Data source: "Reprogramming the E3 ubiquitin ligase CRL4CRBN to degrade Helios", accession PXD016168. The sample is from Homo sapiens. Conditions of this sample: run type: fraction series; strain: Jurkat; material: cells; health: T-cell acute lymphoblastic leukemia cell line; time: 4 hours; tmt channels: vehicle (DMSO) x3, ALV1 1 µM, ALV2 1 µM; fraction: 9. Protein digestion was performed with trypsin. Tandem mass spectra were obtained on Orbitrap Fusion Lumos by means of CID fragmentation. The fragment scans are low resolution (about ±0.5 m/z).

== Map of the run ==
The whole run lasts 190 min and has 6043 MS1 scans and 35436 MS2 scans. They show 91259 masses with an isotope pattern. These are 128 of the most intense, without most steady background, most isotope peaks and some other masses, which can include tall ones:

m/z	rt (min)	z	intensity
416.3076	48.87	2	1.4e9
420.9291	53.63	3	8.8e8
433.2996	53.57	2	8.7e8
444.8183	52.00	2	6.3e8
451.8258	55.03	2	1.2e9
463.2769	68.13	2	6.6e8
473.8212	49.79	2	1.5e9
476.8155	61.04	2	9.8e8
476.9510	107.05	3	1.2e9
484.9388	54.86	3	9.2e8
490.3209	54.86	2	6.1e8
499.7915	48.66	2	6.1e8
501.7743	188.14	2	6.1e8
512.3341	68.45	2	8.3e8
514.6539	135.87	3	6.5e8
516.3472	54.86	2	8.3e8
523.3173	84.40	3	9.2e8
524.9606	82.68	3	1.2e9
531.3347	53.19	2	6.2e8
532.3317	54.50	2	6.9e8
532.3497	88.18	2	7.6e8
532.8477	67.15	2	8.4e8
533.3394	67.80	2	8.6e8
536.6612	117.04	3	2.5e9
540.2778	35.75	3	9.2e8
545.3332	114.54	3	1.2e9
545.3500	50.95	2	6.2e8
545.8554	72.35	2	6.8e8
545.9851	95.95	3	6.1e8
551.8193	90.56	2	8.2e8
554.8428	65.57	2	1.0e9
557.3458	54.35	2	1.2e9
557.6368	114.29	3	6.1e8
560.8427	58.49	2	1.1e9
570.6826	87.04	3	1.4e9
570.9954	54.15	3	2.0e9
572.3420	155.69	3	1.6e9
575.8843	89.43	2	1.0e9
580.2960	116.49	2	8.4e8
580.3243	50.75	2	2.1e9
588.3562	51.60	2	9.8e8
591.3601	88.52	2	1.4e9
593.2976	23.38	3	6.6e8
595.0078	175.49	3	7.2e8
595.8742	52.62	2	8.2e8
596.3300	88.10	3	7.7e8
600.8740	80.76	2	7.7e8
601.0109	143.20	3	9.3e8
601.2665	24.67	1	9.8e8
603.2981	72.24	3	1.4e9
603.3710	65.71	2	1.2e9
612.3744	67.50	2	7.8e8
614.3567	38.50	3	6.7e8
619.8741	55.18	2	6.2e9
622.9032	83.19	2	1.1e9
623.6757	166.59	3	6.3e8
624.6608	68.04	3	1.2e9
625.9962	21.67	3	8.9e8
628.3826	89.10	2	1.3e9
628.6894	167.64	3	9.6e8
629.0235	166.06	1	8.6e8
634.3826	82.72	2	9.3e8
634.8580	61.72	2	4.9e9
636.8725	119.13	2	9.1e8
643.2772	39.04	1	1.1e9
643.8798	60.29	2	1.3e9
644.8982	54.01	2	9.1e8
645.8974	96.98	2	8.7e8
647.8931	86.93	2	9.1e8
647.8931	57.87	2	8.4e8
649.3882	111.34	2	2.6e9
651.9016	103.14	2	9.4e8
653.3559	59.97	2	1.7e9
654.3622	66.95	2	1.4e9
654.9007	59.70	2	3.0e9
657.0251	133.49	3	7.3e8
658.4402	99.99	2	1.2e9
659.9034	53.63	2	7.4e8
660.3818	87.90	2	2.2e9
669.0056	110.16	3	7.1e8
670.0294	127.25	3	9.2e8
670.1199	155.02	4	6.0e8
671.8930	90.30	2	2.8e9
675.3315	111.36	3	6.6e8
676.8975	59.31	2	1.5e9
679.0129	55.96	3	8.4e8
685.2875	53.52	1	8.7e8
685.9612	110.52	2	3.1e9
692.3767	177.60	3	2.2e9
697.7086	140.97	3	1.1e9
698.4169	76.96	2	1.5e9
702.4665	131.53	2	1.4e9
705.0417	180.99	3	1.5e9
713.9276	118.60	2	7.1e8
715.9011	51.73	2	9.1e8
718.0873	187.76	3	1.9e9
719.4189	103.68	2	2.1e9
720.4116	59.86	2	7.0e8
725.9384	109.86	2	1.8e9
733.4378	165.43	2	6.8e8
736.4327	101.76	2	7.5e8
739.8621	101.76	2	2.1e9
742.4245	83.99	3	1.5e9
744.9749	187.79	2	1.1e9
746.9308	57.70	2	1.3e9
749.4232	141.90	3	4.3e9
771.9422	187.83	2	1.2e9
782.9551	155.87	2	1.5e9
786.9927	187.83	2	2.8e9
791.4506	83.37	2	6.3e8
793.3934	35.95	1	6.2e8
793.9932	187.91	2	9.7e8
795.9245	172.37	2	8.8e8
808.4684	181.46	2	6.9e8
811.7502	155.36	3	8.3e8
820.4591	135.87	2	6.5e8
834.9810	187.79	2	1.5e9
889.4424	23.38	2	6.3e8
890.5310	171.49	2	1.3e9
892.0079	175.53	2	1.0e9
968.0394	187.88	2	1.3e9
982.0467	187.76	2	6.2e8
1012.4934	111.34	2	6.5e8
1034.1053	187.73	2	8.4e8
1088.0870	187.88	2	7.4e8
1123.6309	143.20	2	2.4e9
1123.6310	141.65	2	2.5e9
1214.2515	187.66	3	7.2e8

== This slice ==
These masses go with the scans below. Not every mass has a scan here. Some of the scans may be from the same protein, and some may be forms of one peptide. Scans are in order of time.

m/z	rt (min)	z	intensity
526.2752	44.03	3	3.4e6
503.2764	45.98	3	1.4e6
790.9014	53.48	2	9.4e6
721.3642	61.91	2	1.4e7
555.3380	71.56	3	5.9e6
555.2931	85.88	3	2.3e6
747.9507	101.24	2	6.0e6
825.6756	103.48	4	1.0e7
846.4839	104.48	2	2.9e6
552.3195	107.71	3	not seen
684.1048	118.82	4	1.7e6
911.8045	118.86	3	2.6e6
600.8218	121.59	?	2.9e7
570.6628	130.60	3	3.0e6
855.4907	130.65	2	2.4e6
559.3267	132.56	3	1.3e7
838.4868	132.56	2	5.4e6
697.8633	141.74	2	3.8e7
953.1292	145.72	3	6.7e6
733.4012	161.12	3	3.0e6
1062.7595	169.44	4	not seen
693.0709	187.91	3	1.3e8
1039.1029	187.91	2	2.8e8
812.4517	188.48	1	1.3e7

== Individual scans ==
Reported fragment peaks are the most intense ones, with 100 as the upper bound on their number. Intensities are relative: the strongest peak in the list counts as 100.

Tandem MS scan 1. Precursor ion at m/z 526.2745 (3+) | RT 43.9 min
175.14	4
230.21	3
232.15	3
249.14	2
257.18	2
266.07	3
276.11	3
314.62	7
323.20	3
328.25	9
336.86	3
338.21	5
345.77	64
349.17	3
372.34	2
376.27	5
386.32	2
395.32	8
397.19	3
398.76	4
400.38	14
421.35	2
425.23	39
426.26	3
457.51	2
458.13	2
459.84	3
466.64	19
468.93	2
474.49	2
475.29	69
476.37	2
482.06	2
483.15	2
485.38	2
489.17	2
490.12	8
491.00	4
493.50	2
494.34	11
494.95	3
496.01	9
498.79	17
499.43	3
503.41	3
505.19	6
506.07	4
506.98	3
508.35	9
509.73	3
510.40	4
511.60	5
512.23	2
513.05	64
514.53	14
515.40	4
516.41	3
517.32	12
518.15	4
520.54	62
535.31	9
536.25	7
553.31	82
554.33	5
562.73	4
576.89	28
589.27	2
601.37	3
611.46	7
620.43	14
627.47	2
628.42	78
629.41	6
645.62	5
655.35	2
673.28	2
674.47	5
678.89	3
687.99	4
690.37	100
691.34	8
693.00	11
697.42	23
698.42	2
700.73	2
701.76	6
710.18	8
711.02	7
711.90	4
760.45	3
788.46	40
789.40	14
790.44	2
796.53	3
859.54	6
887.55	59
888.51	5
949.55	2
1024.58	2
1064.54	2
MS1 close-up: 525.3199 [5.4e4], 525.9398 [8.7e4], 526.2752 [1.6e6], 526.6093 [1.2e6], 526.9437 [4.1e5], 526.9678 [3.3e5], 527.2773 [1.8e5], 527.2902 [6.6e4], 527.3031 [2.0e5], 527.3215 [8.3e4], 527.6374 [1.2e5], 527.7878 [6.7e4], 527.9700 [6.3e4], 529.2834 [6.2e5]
Rank 1: [TMT6plex]-GILDC[Carbamidomethyl]VHQSYR
Posterior probability: 99%
Peak assignments: 175.14 = y1, 338.21 = y2, 425.23 = y3, 553.31 = y4, 690.37 = y5, 345.77 = y5^2, 949.55 = y7, 475.29 = y7^2, 1064.54 = y8, 589.27 = y9^2, 400.38 = b2, 628.42 = b4, 788.46 = b5, 887.55 = b6, 1024.58 = b7, 513.05 = b7^2, 576.89 = b8^2, 620.43 = b9^2, 535.31 = y4-18, 693.00 = b10-18^2, 520.54 = prec-18^3, 426.26 = y3 13C, 554.33 = y4 13C, 629.41 = b4 13C, 691.34 = y5 13C, 888.51 = b6 13C

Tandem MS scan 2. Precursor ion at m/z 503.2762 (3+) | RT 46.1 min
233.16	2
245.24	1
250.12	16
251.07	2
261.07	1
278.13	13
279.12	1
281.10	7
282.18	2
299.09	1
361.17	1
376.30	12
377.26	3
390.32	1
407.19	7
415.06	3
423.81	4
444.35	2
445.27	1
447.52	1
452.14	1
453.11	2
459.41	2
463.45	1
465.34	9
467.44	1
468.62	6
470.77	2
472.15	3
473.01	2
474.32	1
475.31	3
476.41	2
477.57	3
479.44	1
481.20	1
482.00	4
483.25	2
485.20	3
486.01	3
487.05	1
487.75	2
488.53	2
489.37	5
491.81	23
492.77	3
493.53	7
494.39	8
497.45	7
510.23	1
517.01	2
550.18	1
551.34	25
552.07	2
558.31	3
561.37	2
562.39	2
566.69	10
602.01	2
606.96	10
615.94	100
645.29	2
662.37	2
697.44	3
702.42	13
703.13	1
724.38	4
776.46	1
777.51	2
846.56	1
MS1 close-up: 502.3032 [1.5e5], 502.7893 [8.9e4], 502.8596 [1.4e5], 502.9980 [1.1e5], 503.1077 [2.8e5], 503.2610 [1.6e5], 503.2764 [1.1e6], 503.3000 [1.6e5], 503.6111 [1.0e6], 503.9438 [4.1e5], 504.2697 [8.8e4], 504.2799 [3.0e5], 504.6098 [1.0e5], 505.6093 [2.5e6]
Rank 1: NYEVRPEMLK[TMT6plex]
Posterior probability: 99%
Peak assignments: 376.30 = y1, 489.37 = y2, 423.81 = y5^2, 551.34 = y7^2, 615.94 = y8^2, 697.44 = y9^2, 465.34 = y9^3, 278.13 = b2, 407.19 = b3, 566.69 = b9^2, 606.96 = y8-18^2, 250.12 = a2, 377.26 = y1 13C

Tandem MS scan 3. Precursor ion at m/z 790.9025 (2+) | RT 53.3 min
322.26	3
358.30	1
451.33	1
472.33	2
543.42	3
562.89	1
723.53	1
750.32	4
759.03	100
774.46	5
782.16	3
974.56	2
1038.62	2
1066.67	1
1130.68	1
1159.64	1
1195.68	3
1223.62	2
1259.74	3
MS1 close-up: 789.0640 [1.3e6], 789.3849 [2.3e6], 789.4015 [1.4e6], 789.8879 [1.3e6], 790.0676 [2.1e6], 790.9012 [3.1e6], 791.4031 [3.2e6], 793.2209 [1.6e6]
Rank 1: [TMT6plex]-QNAPM[Oxidation]TLEEFR
Posterior probability: 90%
Peak assignments: 322.26 = y2, 451.33 = y3, 1038.62 = y8, 1223.62 = y10, 358.30 = b1, 472.33 = b2, 543.42 = b3, 1130.68 = b8, 1259.74 = b9, 782.16 = prec-18^2

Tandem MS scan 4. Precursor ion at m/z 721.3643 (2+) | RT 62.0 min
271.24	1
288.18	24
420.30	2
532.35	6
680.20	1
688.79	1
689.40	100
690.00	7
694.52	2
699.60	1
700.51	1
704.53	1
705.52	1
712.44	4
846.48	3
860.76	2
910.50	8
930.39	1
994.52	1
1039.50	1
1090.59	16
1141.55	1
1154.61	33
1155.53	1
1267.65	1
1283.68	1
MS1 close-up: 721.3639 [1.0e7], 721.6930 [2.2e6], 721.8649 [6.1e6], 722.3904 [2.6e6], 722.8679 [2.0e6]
Rank 1: [TMT6plex]-AFM[Oxidation]VTDEDIR
Posterior probability: 99%
Peak assignments: 288.18 = y2, 532.35 = y4, 910.50 = b6, 1039.50 = b7, 1154.61 = b8, 1267.65 = b9, 420.30 = a2, 712.44 = prec-18^2, 1155.53 = b8 13C

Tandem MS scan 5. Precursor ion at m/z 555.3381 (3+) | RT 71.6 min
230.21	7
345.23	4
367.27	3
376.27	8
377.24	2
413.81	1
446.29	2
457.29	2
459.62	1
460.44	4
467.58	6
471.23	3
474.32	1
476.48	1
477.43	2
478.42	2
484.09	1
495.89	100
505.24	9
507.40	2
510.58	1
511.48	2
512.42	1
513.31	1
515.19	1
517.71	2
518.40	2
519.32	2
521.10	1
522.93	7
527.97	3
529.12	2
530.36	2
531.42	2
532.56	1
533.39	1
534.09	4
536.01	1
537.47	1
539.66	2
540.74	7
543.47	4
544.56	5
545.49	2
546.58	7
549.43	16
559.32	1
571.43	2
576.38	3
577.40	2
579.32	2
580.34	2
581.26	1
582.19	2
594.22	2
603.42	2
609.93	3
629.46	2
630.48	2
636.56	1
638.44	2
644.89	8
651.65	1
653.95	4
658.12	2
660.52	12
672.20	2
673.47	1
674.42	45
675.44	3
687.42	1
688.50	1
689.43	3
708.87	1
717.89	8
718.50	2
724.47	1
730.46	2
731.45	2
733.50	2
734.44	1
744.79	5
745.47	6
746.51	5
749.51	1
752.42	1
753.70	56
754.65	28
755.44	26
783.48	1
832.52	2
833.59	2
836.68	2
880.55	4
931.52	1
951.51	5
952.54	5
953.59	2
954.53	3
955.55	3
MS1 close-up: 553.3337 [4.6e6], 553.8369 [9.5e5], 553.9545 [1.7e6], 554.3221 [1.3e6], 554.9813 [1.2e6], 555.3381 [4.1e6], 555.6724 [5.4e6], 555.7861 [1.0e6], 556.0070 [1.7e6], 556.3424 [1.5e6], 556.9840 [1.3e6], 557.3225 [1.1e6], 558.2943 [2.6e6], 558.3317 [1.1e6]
Rank 1: [TMT6plex]-DTLDAWK[TMT6plex]K[TMT6plex]
Posterior probability: 99%
Peak assignments: 376.27 = y1, 733.50 = y2, 495.89 = y4^2, 609.93 = y6^2, 660.52 = y7^2, 345.23 = b1, 446.29 = b2, 674.42 = b4, 745.47 = b5, 644.89 = b7^2, 549.43 = prec-18^3, 377.24 = y1 13C, 675.44 = b4 13C, 734.44 = y2 13C

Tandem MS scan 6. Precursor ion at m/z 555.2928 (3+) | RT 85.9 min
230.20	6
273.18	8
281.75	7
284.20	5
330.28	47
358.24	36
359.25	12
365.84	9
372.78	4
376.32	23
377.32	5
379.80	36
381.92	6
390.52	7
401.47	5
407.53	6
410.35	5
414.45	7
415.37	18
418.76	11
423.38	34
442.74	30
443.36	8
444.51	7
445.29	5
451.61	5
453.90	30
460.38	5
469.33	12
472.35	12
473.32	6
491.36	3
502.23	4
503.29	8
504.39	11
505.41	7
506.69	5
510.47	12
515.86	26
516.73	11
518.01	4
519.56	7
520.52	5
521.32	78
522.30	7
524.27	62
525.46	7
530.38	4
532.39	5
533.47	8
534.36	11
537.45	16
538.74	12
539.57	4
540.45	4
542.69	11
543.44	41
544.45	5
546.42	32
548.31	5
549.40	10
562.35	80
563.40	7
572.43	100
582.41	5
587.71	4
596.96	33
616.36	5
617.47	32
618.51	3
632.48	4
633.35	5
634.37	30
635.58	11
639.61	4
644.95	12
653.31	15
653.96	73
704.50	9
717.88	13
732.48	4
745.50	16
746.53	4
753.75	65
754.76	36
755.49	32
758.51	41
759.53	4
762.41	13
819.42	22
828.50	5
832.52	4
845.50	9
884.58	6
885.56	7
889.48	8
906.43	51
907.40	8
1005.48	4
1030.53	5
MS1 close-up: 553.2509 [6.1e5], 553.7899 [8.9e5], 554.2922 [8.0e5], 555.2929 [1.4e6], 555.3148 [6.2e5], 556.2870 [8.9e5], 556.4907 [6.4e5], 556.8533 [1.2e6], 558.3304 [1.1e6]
Rank 1: [TMT6plex]-NAFPVSGQLYTTH
Posterior probability: 99%
Peak assignments: 358.24 = y3, 521.32 = y4, 634.37 = y5, 762.41 = y6, 381.92 = y6^2, 819.42 = y7, 410.35 = y7^2, 906.43 = y8, 453.90 = y8^2, 1005.48 = y9, 415.37 = b2, 562.35 = b3, 758.51 = b5, 845.50 = b6, 423.38 = b6^2, 1030.53 = b8, 515.86 = b8^2, 572.43 = b9^2, 653.96 = b10^2, 704.50 = b11^2, 884.58 = b7-18, 644.95 = b10-18^2, 534.36 = a3, 549.40 = prec-18^3, 359.25 = y3 13C, 522.30 = y4 13C, 759.53 = b5 13C, 907.40 = y8 13C

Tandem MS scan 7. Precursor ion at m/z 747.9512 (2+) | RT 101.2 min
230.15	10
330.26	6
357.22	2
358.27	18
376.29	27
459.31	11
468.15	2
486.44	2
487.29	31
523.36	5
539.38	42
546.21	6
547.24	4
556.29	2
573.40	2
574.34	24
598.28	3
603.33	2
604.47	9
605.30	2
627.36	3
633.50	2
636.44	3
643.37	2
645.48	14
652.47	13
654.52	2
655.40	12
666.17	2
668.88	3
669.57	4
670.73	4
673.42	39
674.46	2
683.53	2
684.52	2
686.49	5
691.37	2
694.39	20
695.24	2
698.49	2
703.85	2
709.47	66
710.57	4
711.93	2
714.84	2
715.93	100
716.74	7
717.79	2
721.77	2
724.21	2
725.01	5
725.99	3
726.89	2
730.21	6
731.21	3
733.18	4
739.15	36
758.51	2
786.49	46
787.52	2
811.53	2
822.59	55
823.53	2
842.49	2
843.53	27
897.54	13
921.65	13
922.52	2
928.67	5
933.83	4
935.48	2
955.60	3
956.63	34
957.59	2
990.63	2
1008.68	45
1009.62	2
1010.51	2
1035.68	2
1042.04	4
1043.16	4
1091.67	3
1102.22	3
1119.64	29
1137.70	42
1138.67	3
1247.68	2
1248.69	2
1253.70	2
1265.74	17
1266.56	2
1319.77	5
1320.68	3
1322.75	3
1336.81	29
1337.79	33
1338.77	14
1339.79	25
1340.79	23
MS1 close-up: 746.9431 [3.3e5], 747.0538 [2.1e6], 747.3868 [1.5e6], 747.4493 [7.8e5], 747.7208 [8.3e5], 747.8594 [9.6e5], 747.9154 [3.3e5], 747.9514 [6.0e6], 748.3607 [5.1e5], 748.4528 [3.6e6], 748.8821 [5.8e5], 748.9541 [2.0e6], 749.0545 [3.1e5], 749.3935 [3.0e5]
Rank 1: [TMT6plex]-QESVLGLYK[TMT6plex]
Posterior probability: 99%
Peak assignments: 376.29 = y1, 539.38 = y2, 652.47 = y3, 709.47 = y4, 822.59 = y5, 921.65 = y6, 1008.68 = y7, 1137.70 = y8, 358.27 = b1, 487.29 = b2, 574.34 = b3, 673.42 = b4, 786.49 = b5, 843.53 = b6, 956.63 = b7, 1119.64 = b8, 556.29 = b3-18, 655.40 = b4-18, 330.26 = a1, 459.31 = a2, 645.48 = a4, 758.51 = a5, 928.67 = a7, 1091.67 = a8, 739.15 = prec-18^2, 674.46 = b4 13C, 710.57 = y4 13C, 787.52 = b5 13C, 823.53 = y5 13C, 922.52 = y6 13C, 957.59 = b7 13C, 1009.62 = y7 13C, 1138.67 = y8 13C

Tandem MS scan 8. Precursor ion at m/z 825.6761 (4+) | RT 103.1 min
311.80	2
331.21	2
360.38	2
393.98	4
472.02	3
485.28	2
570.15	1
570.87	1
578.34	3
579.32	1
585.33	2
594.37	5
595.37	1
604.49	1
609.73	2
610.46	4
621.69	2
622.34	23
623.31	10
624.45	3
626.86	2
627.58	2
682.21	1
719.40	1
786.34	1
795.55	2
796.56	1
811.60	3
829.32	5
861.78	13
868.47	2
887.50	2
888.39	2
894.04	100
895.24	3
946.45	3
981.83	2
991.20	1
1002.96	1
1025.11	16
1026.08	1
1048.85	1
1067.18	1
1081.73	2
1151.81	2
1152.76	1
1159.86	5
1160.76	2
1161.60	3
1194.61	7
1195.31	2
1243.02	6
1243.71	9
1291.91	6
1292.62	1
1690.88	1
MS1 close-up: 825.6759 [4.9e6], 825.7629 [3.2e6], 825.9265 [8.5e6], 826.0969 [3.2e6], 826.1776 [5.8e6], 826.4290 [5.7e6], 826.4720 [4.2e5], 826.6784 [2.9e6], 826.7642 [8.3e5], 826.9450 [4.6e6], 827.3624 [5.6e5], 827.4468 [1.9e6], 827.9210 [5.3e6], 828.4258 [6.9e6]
Rank 1: [TMT6plex]-TPGHPPPPEIPSELGAC[Carbamidomethyl]DFEK[TMT6plex]PESPR
Posterior probability: 99%
Peak assignments: 585.33 = y5, 472.02 = y6^2, 609.73 = y8^2, 811.60 = y12^2, 1243.02 = y20^2, 331.21 = b1, 485.28 = b3, 622.34 = b4, 311.80 = b4^2, 594.37 = a4, 623.31 = b4 13C

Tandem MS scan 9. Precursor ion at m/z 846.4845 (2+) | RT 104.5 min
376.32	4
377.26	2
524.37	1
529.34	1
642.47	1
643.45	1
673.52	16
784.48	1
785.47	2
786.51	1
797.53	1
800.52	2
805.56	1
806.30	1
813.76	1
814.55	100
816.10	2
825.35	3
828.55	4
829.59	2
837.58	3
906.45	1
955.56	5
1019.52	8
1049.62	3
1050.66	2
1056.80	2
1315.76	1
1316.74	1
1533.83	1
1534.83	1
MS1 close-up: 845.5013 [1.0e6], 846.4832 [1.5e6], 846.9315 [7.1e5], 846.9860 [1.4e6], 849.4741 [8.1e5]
Rank 1: [TMT6plex]-M[Oxidation]MQGGVGIPSIK[TMT6plex]
Posterior probability: 90%
Peak assignments: 376.32 = y1, 673.52 = y4, 906.45 = b7, 1019.52 = b8, 1316.74 = b11, 837.58 = prec-18^2

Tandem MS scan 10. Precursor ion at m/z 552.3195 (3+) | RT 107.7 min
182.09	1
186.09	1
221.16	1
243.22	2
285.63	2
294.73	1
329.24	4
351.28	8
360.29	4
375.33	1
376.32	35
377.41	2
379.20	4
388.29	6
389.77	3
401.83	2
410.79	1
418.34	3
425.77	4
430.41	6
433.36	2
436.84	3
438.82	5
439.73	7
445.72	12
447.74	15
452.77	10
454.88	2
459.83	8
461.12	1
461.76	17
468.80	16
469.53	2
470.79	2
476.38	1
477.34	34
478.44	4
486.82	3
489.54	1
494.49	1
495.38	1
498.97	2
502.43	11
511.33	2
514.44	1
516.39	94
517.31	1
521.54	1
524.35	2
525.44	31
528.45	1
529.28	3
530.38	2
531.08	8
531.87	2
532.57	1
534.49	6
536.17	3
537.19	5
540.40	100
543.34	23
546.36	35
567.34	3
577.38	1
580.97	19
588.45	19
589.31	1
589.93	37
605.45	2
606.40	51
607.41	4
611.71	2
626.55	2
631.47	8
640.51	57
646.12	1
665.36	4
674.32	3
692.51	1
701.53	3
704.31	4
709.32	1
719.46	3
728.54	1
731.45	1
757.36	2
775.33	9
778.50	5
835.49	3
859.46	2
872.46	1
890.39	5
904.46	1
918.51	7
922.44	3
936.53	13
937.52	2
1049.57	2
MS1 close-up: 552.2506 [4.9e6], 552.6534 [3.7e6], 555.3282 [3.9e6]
Rank 1: [TMT6plex]-SSFNLGTIETK[TMT6plex]
Posterior probability: 99%
Peak assignments: 376.32 = y1, 477.34 = y2, 606.40 = y3, 719.46 = y4, 626.55 = y9^2, 665.36 = b4, 778.50 = b5, 389.77 = b5^2, 835.49 = b6, 418.34 = b6^2, 936.53 = b7, 468.80 = b7^2, 1049.57 = b8, 525.44 = b8^2, 589.93 = b9^2, 640.51 = b10^2, 588.45 = y3-18, 701.53 = y4-18, 918.51 = b7-18, 516.39 = b8-18^2, 580.97 = b9-18^2, 631.47 = b10-18^2, 546.36 = prec-18^3, 377.41 = y1 13C, 478.44 = y2 13C, 589.31 = y3-18 13C, 607.41 = y3 13C, 937.52 = b7 13C

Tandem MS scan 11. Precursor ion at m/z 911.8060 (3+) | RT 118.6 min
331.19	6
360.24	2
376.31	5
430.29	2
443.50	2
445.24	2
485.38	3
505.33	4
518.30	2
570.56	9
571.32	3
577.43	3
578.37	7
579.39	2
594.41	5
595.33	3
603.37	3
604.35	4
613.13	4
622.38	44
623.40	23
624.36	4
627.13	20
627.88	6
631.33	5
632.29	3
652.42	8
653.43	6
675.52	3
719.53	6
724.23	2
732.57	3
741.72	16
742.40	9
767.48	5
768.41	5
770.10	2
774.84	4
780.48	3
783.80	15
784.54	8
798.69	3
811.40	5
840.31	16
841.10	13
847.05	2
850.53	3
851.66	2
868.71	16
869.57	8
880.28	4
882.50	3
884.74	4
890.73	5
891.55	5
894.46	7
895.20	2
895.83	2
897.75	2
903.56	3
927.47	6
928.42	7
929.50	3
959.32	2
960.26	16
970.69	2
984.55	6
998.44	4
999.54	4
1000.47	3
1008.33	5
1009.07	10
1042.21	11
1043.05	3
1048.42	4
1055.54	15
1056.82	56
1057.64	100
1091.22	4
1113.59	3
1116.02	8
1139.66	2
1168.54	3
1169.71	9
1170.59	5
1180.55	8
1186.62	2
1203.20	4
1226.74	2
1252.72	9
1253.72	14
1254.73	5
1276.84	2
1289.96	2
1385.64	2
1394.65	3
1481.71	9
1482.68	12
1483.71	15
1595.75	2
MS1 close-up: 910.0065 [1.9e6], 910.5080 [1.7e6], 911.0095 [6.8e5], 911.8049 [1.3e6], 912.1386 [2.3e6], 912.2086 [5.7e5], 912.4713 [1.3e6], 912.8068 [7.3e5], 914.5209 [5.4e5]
Against scan 8, this peptide measures about 566.28 Da lighter. The peaks in common include scan 8's b1, b3 and b4.
Rank 1: [TMT6plex]-TPGHPPPPEIPSELGAC[Carbamidomethyl]DFEK[TMT6plex]
Posterior probability: 99%
Peak assignments: 376.31 = y1, 505.33 = y2, 652.42 = y3, 767.48 = y4, 927.47 = y5, 998.44 = y6, 1055.54 = y7, 1168.54 = y8, 1481.71 = y11, 741.72 = y11^2, 1056.82 = y17^2, 331.19 = b1, 485.38 = b3, 622.38 = b4, 719.53 = b5, 1139.66 = b9, 570.56 = b9^2, 1252.72 = b10, 627.13 = b10^2, 675.52 = b11^2, 783.80 = b13^2, 840.31 = b14^2, 868.71 = b15^2, 1116.02 = y18-18^2, 604.35 = b4-18, 594.41 = a4, 623.40 = b4 13C

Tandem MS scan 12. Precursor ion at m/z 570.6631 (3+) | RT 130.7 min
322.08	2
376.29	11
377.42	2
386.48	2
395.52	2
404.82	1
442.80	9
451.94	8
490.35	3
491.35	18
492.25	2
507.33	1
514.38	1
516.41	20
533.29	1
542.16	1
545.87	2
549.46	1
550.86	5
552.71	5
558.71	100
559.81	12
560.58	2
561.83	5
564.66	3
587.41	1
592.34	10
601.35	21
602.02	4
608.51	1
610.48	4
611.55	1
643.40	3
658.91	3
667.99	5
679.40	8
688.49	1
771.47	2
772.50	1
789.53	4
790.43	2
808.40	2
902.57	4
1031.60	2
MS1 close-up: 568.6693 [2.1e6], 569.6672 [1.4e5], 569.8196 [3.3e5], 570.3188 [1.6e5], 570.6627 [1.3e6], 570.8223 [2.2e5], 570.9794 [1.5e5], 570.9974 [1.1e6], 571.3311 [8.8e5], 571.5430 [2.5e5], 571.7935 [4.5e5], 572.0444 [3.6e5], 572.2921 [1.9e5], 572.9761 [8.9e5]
Rank 1: [TMT6plex]-FLPTTLESTDK[TMT6plex]
Posterior probability: 99%
Peak assignments: 376.29 = y1, 491.35 = y2, 592.34 = y3, 679.40 = y4, 808.40 = y5, 490.35 = b2, 789.53 = b5, 902.57 = b6, 451.94 = b6^2, 1031.60 = b7, 516.41 = b7^2, 610.48 = b9^2, 386.48 = b5-18^2, 442.80 = b6-18^2, 550.86 = b8-18^2, 601.35 = b9-18^2, 564.66 = prec-18^3, 377.42 = y1 13C, 492.25 = y2 13C

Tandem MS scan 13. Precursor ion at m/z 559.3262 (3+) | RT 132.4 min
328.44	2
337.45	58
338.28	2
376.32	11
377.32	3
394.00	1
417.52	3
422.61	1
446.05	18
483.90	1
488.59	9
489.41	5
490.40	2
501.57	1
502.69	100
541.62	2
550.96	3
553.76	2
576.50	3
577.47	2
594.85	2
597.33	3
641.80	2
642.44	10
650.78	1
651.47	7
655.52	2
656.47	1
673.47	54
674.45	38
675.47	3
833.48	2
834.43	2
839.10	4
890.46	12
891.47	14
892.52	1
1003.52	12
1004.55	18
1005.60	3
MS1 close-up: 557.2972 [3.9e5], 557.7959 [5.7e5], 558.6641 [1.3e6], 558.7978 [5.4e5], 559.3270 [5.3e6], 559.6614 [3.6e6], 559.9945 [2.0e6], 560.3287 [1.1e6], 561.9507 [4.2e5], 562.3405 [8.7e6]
Compared with scan 9, this peptide measures about 16.00 Da lighter. The peaks in common include scan 9's y1 and y4. Shifted by that mass: scan 9's b7 to 890.46, b8 to 1003.52.
Rank 1: [TMT6plex]-MMQGGVGIPSIK[TMT6plex]
Posterior probability: 99%
Peak assignments: 376.32 = y1, 576.50 = y3, 673.47 = y4, 337.45 = y4^2, 833.48 = b6, 417.52 = b6^2, 890.46 = b7, 446.05 = b7^2, 1003.52 = b8, 502.69 = b8^2, 550.96 = b9^2, 641.80 = b11-18^2, 377.32 = y1 13C, 577.47 = y3 13C

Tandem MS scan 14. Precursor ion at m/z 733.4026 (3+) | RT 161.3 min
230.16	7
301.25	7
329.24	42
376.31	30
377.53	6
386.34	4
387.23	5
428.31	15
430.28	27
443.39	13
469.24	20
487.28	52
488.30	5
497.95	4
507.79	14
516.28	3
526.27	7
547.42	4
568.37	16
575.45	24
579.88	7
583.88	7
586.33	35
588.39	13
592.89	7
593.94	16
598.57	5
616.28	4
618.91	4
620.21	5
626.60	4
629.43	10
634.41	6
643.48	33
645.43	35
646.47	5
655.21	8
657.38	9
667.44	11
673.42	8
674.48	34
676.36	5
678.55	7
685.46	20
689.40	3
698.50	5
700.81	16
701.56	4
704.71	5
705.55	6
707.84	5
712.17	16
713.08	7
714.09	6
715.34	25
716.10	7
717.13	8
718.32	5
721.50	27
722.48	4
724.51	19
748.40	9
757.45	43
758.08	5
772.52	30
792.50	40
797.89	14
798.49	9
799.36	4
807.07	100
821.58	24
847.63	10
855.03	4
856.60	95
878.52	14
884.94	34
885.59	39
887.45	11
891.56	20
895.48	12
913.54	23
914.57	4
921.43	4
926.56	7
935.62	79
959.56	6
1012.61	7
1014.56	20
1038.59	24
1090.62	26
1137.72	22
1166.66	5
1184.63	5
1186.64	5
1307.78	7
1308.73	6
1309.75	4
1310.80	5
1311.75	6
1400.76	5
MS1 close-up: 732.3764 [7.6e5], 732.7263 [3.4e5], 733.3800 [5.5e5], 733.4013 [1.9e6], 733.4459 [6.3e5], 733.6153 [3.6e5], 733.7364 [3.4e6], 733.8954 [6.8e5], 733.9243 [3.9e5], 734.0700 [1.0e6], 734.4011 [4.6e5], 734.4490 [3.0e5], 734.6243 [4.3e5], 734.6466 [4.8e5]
Rank 1: [TMT6plex]-DQLSVLEN[Deamidated]GVDIVVGTPGR
Posterior probability: 95%
Peak assignments: 329.24 = y3, 430.28 = y4, 487.28 = y5, 685.46 = y7, 798.49 = y8, 913.54 = y9, 1184.63 = y12, 592.89 = y12^2, 657.38 = y13^2, 673.42 = b4, 772.52 = b5, 885.59 = b6, 443.39 = b6^2, 1014.56 = b7, 507.79 = b7^2, 1186.64 = b9, 593.94 = b9^2, 643.48 = b10^2, 1400.76 = b11, 700.81 = b11^2, 757.45 = b12^2, 856.60 = b14^2, 884.94 = b15^2, 935.62 = b16^2, 469.24 = y5-18, 667.44 = y7-18, 1166.66 = y12-18, 634.41 = b10-18^2, 748.40 = b12-18^2, 847.63 = b14-18^2, 926.56 = b16-18^2, 645.43 = a4, 568.37 = b3-18 or y6-18, 586.33 = y6 or b3, 797.89 = b13-18^2 or y16-18^2, 807.07 = y16^2 or b13^2, 488.30 = y5 13C, 799.36 = y8 13C, 914.57 = y9 13C

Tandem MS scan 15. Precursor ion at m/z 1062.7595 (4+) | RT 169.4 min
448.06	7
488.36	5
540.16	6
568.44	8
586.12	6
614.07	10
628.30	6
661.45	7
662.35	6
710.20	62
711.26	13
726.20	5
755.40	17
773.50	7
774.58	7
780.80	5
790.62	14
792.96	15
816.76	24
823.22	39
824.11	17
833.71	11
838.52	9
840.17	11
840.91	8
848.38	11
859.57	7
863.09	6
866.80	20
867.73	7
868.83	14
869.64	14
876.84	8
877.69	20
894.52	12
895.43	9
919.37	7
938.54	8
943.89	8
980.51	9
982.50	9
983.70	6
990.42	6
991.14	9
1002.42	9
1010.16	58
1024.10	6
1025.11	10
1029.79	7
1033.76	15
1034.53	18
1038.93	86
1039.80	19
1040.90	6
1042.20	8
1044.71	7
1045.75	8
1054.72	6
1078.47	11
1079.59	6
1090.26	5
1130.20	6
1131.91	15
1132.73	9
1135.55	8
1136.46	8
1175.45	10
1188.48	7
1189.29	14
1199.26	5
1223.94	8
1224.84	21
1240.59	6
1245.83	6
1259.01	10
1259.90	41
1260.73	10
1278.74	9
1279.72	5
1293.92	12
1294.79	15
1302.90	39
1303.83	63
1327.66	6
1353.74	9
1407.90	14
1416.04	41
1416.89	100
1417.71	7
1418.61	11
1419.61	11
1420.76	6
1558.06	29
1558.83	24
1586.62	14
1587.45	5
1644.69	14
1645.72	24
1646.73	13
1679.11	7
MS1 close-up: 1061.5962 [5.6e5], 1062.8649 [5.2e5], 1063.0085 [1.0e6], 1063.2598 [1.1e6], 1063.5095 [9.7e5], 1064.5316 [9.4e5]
Rank 1: [TMT6plex]-QSHFPETLGPPSASSPESPVLAASPEPWGPSPAAS[Phospho]PESR
Posterior probability: 95%
Peak assignments: 488.36 = y4, 726.20 = y6, 894.52 = y8, 1078.47 = y10, 568.44 = y11^2, 1418.61 = y13, 1644.69 = y15, 823.22 = y15^2, 614.07 = b9^2, 833.71 = b14^2, 1033.76 = b18^2, 1131.91 = b20^2, 1223.94 = b22^2, 1259.01 = b23^2, 1302.90 = b24^2, 1416.04 = b26^2, 628.30 = y6-98, 980.51 = y10-98, 938.54 = b6-17, 1135.55 = y11 or y22^2, 1079.59 = y10 13C, 1419.61 = y13 13C

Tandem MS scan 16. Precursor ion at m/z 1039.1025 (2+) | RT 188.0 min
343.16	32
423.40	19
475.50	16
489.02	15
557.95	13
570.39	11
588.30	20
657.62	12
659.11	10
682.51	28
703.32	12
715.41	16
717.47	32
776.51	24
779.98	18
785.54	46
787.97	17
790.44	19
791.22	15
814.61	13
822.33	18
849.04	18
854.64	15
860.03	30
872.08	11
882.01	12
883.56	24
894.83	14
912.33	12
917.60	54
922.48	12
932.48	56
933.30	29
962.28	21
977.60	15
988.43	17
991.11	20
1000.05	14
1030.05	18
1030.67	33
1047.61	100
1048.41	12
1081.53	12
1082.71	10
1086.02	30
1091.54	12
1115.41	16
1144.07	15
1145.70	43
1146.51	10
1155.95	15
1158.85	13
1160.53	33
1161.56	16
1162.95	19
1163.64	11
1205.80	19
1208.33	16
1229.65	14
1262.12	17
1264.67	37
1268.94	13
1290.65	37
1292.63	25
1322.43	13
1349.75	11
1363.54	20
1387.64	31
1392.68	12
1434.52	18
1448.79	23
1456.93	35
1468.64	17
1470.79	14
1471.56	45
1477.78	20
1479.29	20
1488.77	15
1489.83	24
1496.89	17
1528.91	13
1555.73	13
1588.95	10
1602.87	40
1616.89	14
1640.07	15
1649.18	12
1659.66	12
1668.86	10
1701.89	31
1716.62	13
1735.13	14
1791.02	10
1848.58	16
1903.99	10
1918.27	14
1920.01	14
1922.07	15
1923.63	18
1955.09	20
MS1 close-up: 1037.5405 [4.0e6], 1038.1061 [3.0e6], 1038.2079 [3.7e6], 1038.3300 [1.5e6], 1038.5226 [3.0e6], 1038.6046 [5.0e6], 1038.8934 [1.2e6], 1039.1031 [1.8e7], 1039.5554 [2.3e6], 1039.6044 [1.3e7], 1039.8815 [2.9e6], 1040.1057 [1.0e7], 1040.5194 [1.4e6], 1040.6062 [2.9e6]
Rank 1: [TMT6plex]-LSGLNAFDIAEELVK[TMT6plex]
Posterior probability: 99%
Peak assignments: 475.50 = y2, 588.30 = y3, 717.47 = y4, 917.60 = y6, 1030.67 = y7, 1145.70 = y8, 1292.63 = y9, 682.51 = y10^2, 1477.78 = y11, 343.16 = b1, 785.54 = b6, 932.48 = b7, 1047.61 = b8, 1160.53 = b9, 1489.83 = b12, 1602.87 = b13, 1701.89 = b14, 570.39 = y3-18, 1030.05 = prec-18^2, 933.30 = b7 13C, 1146.51 = y8 13C, 1161.56 = b9 13C

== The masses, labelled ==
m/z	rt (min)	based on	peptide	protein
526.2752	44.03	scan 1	[TMT6plex]-GILDC[Carbamidomethyl]VHQSYR	SLC25A29
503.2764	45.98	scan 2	NYEVRPEMLK[TMT6plex]	NOC3L
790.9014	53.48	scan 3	[TMT6plex]-QNAPM[Oxidation]TLEEFR	GBF1
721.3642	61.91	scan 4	[TMT6plex]-AFM[Oxidation]VTDEDIR	MBD3
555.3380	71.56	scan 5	[TMT6plex]-DTLDAWK[TMT6plex]K[TMT6plex]	DNAJC13
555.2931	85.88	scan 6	[TMT6plex]-NAFPVSGQLYTTH	GBF1
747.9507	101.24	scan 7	[TMT6plex]-QESVLGLYK[TMT6plex]	SLC25A29
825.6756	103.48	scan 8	[TMT6plex]-TPGHPPPPEIPSELGAC[Carbamidomethyl]DFEK[TMT6plex]PESPR	GBF1
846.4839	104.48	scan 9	[TMT6plex]-M[Oxidation]MQGGVGIPSIK[TMT6plex]	CSNK1E
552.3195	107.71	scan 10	[TMT6plex]-SSFNLGTIETK[TMT6plex]	NUP153
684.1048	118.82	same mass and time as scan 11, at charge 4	[TMT6plex]-TPGHPPPPEIPSELGAC[Carbamidomethyl]DFEK[TMT6plex]	GBF1
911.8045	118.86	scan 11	[TMT6plex]-TPGHPPPPEIPSELGAC[Carbamidomethyl]DFEK[TMT6plex]	GBF1
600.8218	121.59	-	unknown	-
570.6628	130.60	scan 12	[TMT6plex]-FLPTTLESTDK[TMT6plex]	ZMYM3
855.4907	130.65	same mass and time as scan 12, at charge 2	[TMT6plex]-FLPTTLESTDK[TMT6plex]	ZMYM3
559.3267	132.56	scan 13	[TMT6plex]-MMQGGVGIPSIK[TMT6plex]	CSNK1E
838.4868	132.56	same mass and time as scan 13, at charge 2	[TMT6plex]-MMQGGVGIPSIK[TMT6plex]	CSNK1E
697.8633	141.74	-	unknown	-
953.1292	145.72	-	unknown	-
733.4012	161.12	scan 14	[TMT6plex]-DQLSVLEN[Deamidated]GVDIVVGTPGR	DDX1
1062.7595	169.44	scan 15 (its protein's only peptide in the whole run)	[TMT6plex]-QSHFPETLGPPSASSPESPVLAASPEPWGPSPAAS[Phospho]PESR	CHAMP1 (rests on one peptide)
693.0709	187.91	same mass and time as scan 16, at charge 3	[TMT6plex]-LSGLNAFDIAEELVK[TMT6plex]	MBD3
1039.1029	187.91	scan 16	[TMT6plex]-LSGLNAFDIAEELVK[TMT6plex]	MBD3
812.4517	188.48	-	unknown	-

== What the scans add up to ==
- Scans 1 and 7: 2 peptides of Mitochondrial basic amino acids transporter (SLC25A29, Q8N8R3). These scans cover residues 52-60 and 230-240 of its 303 residues.
- Scans 3, 6, 8 and 11: 4 peptides of Golgi-specific brefeldin A-resistance guanine nucleotide exchange factor 1 (GBF1, Q92538). These scans cover residues 563-575, 846-856 and 1751-1776 of its 1860 residues.
- Scans 4 and 16: 2 peptides of Methyl-CpG-binding domain protein 3 (MBD3, O95983). These scans cover residues 143-157 and 217-226 of its 291 residues.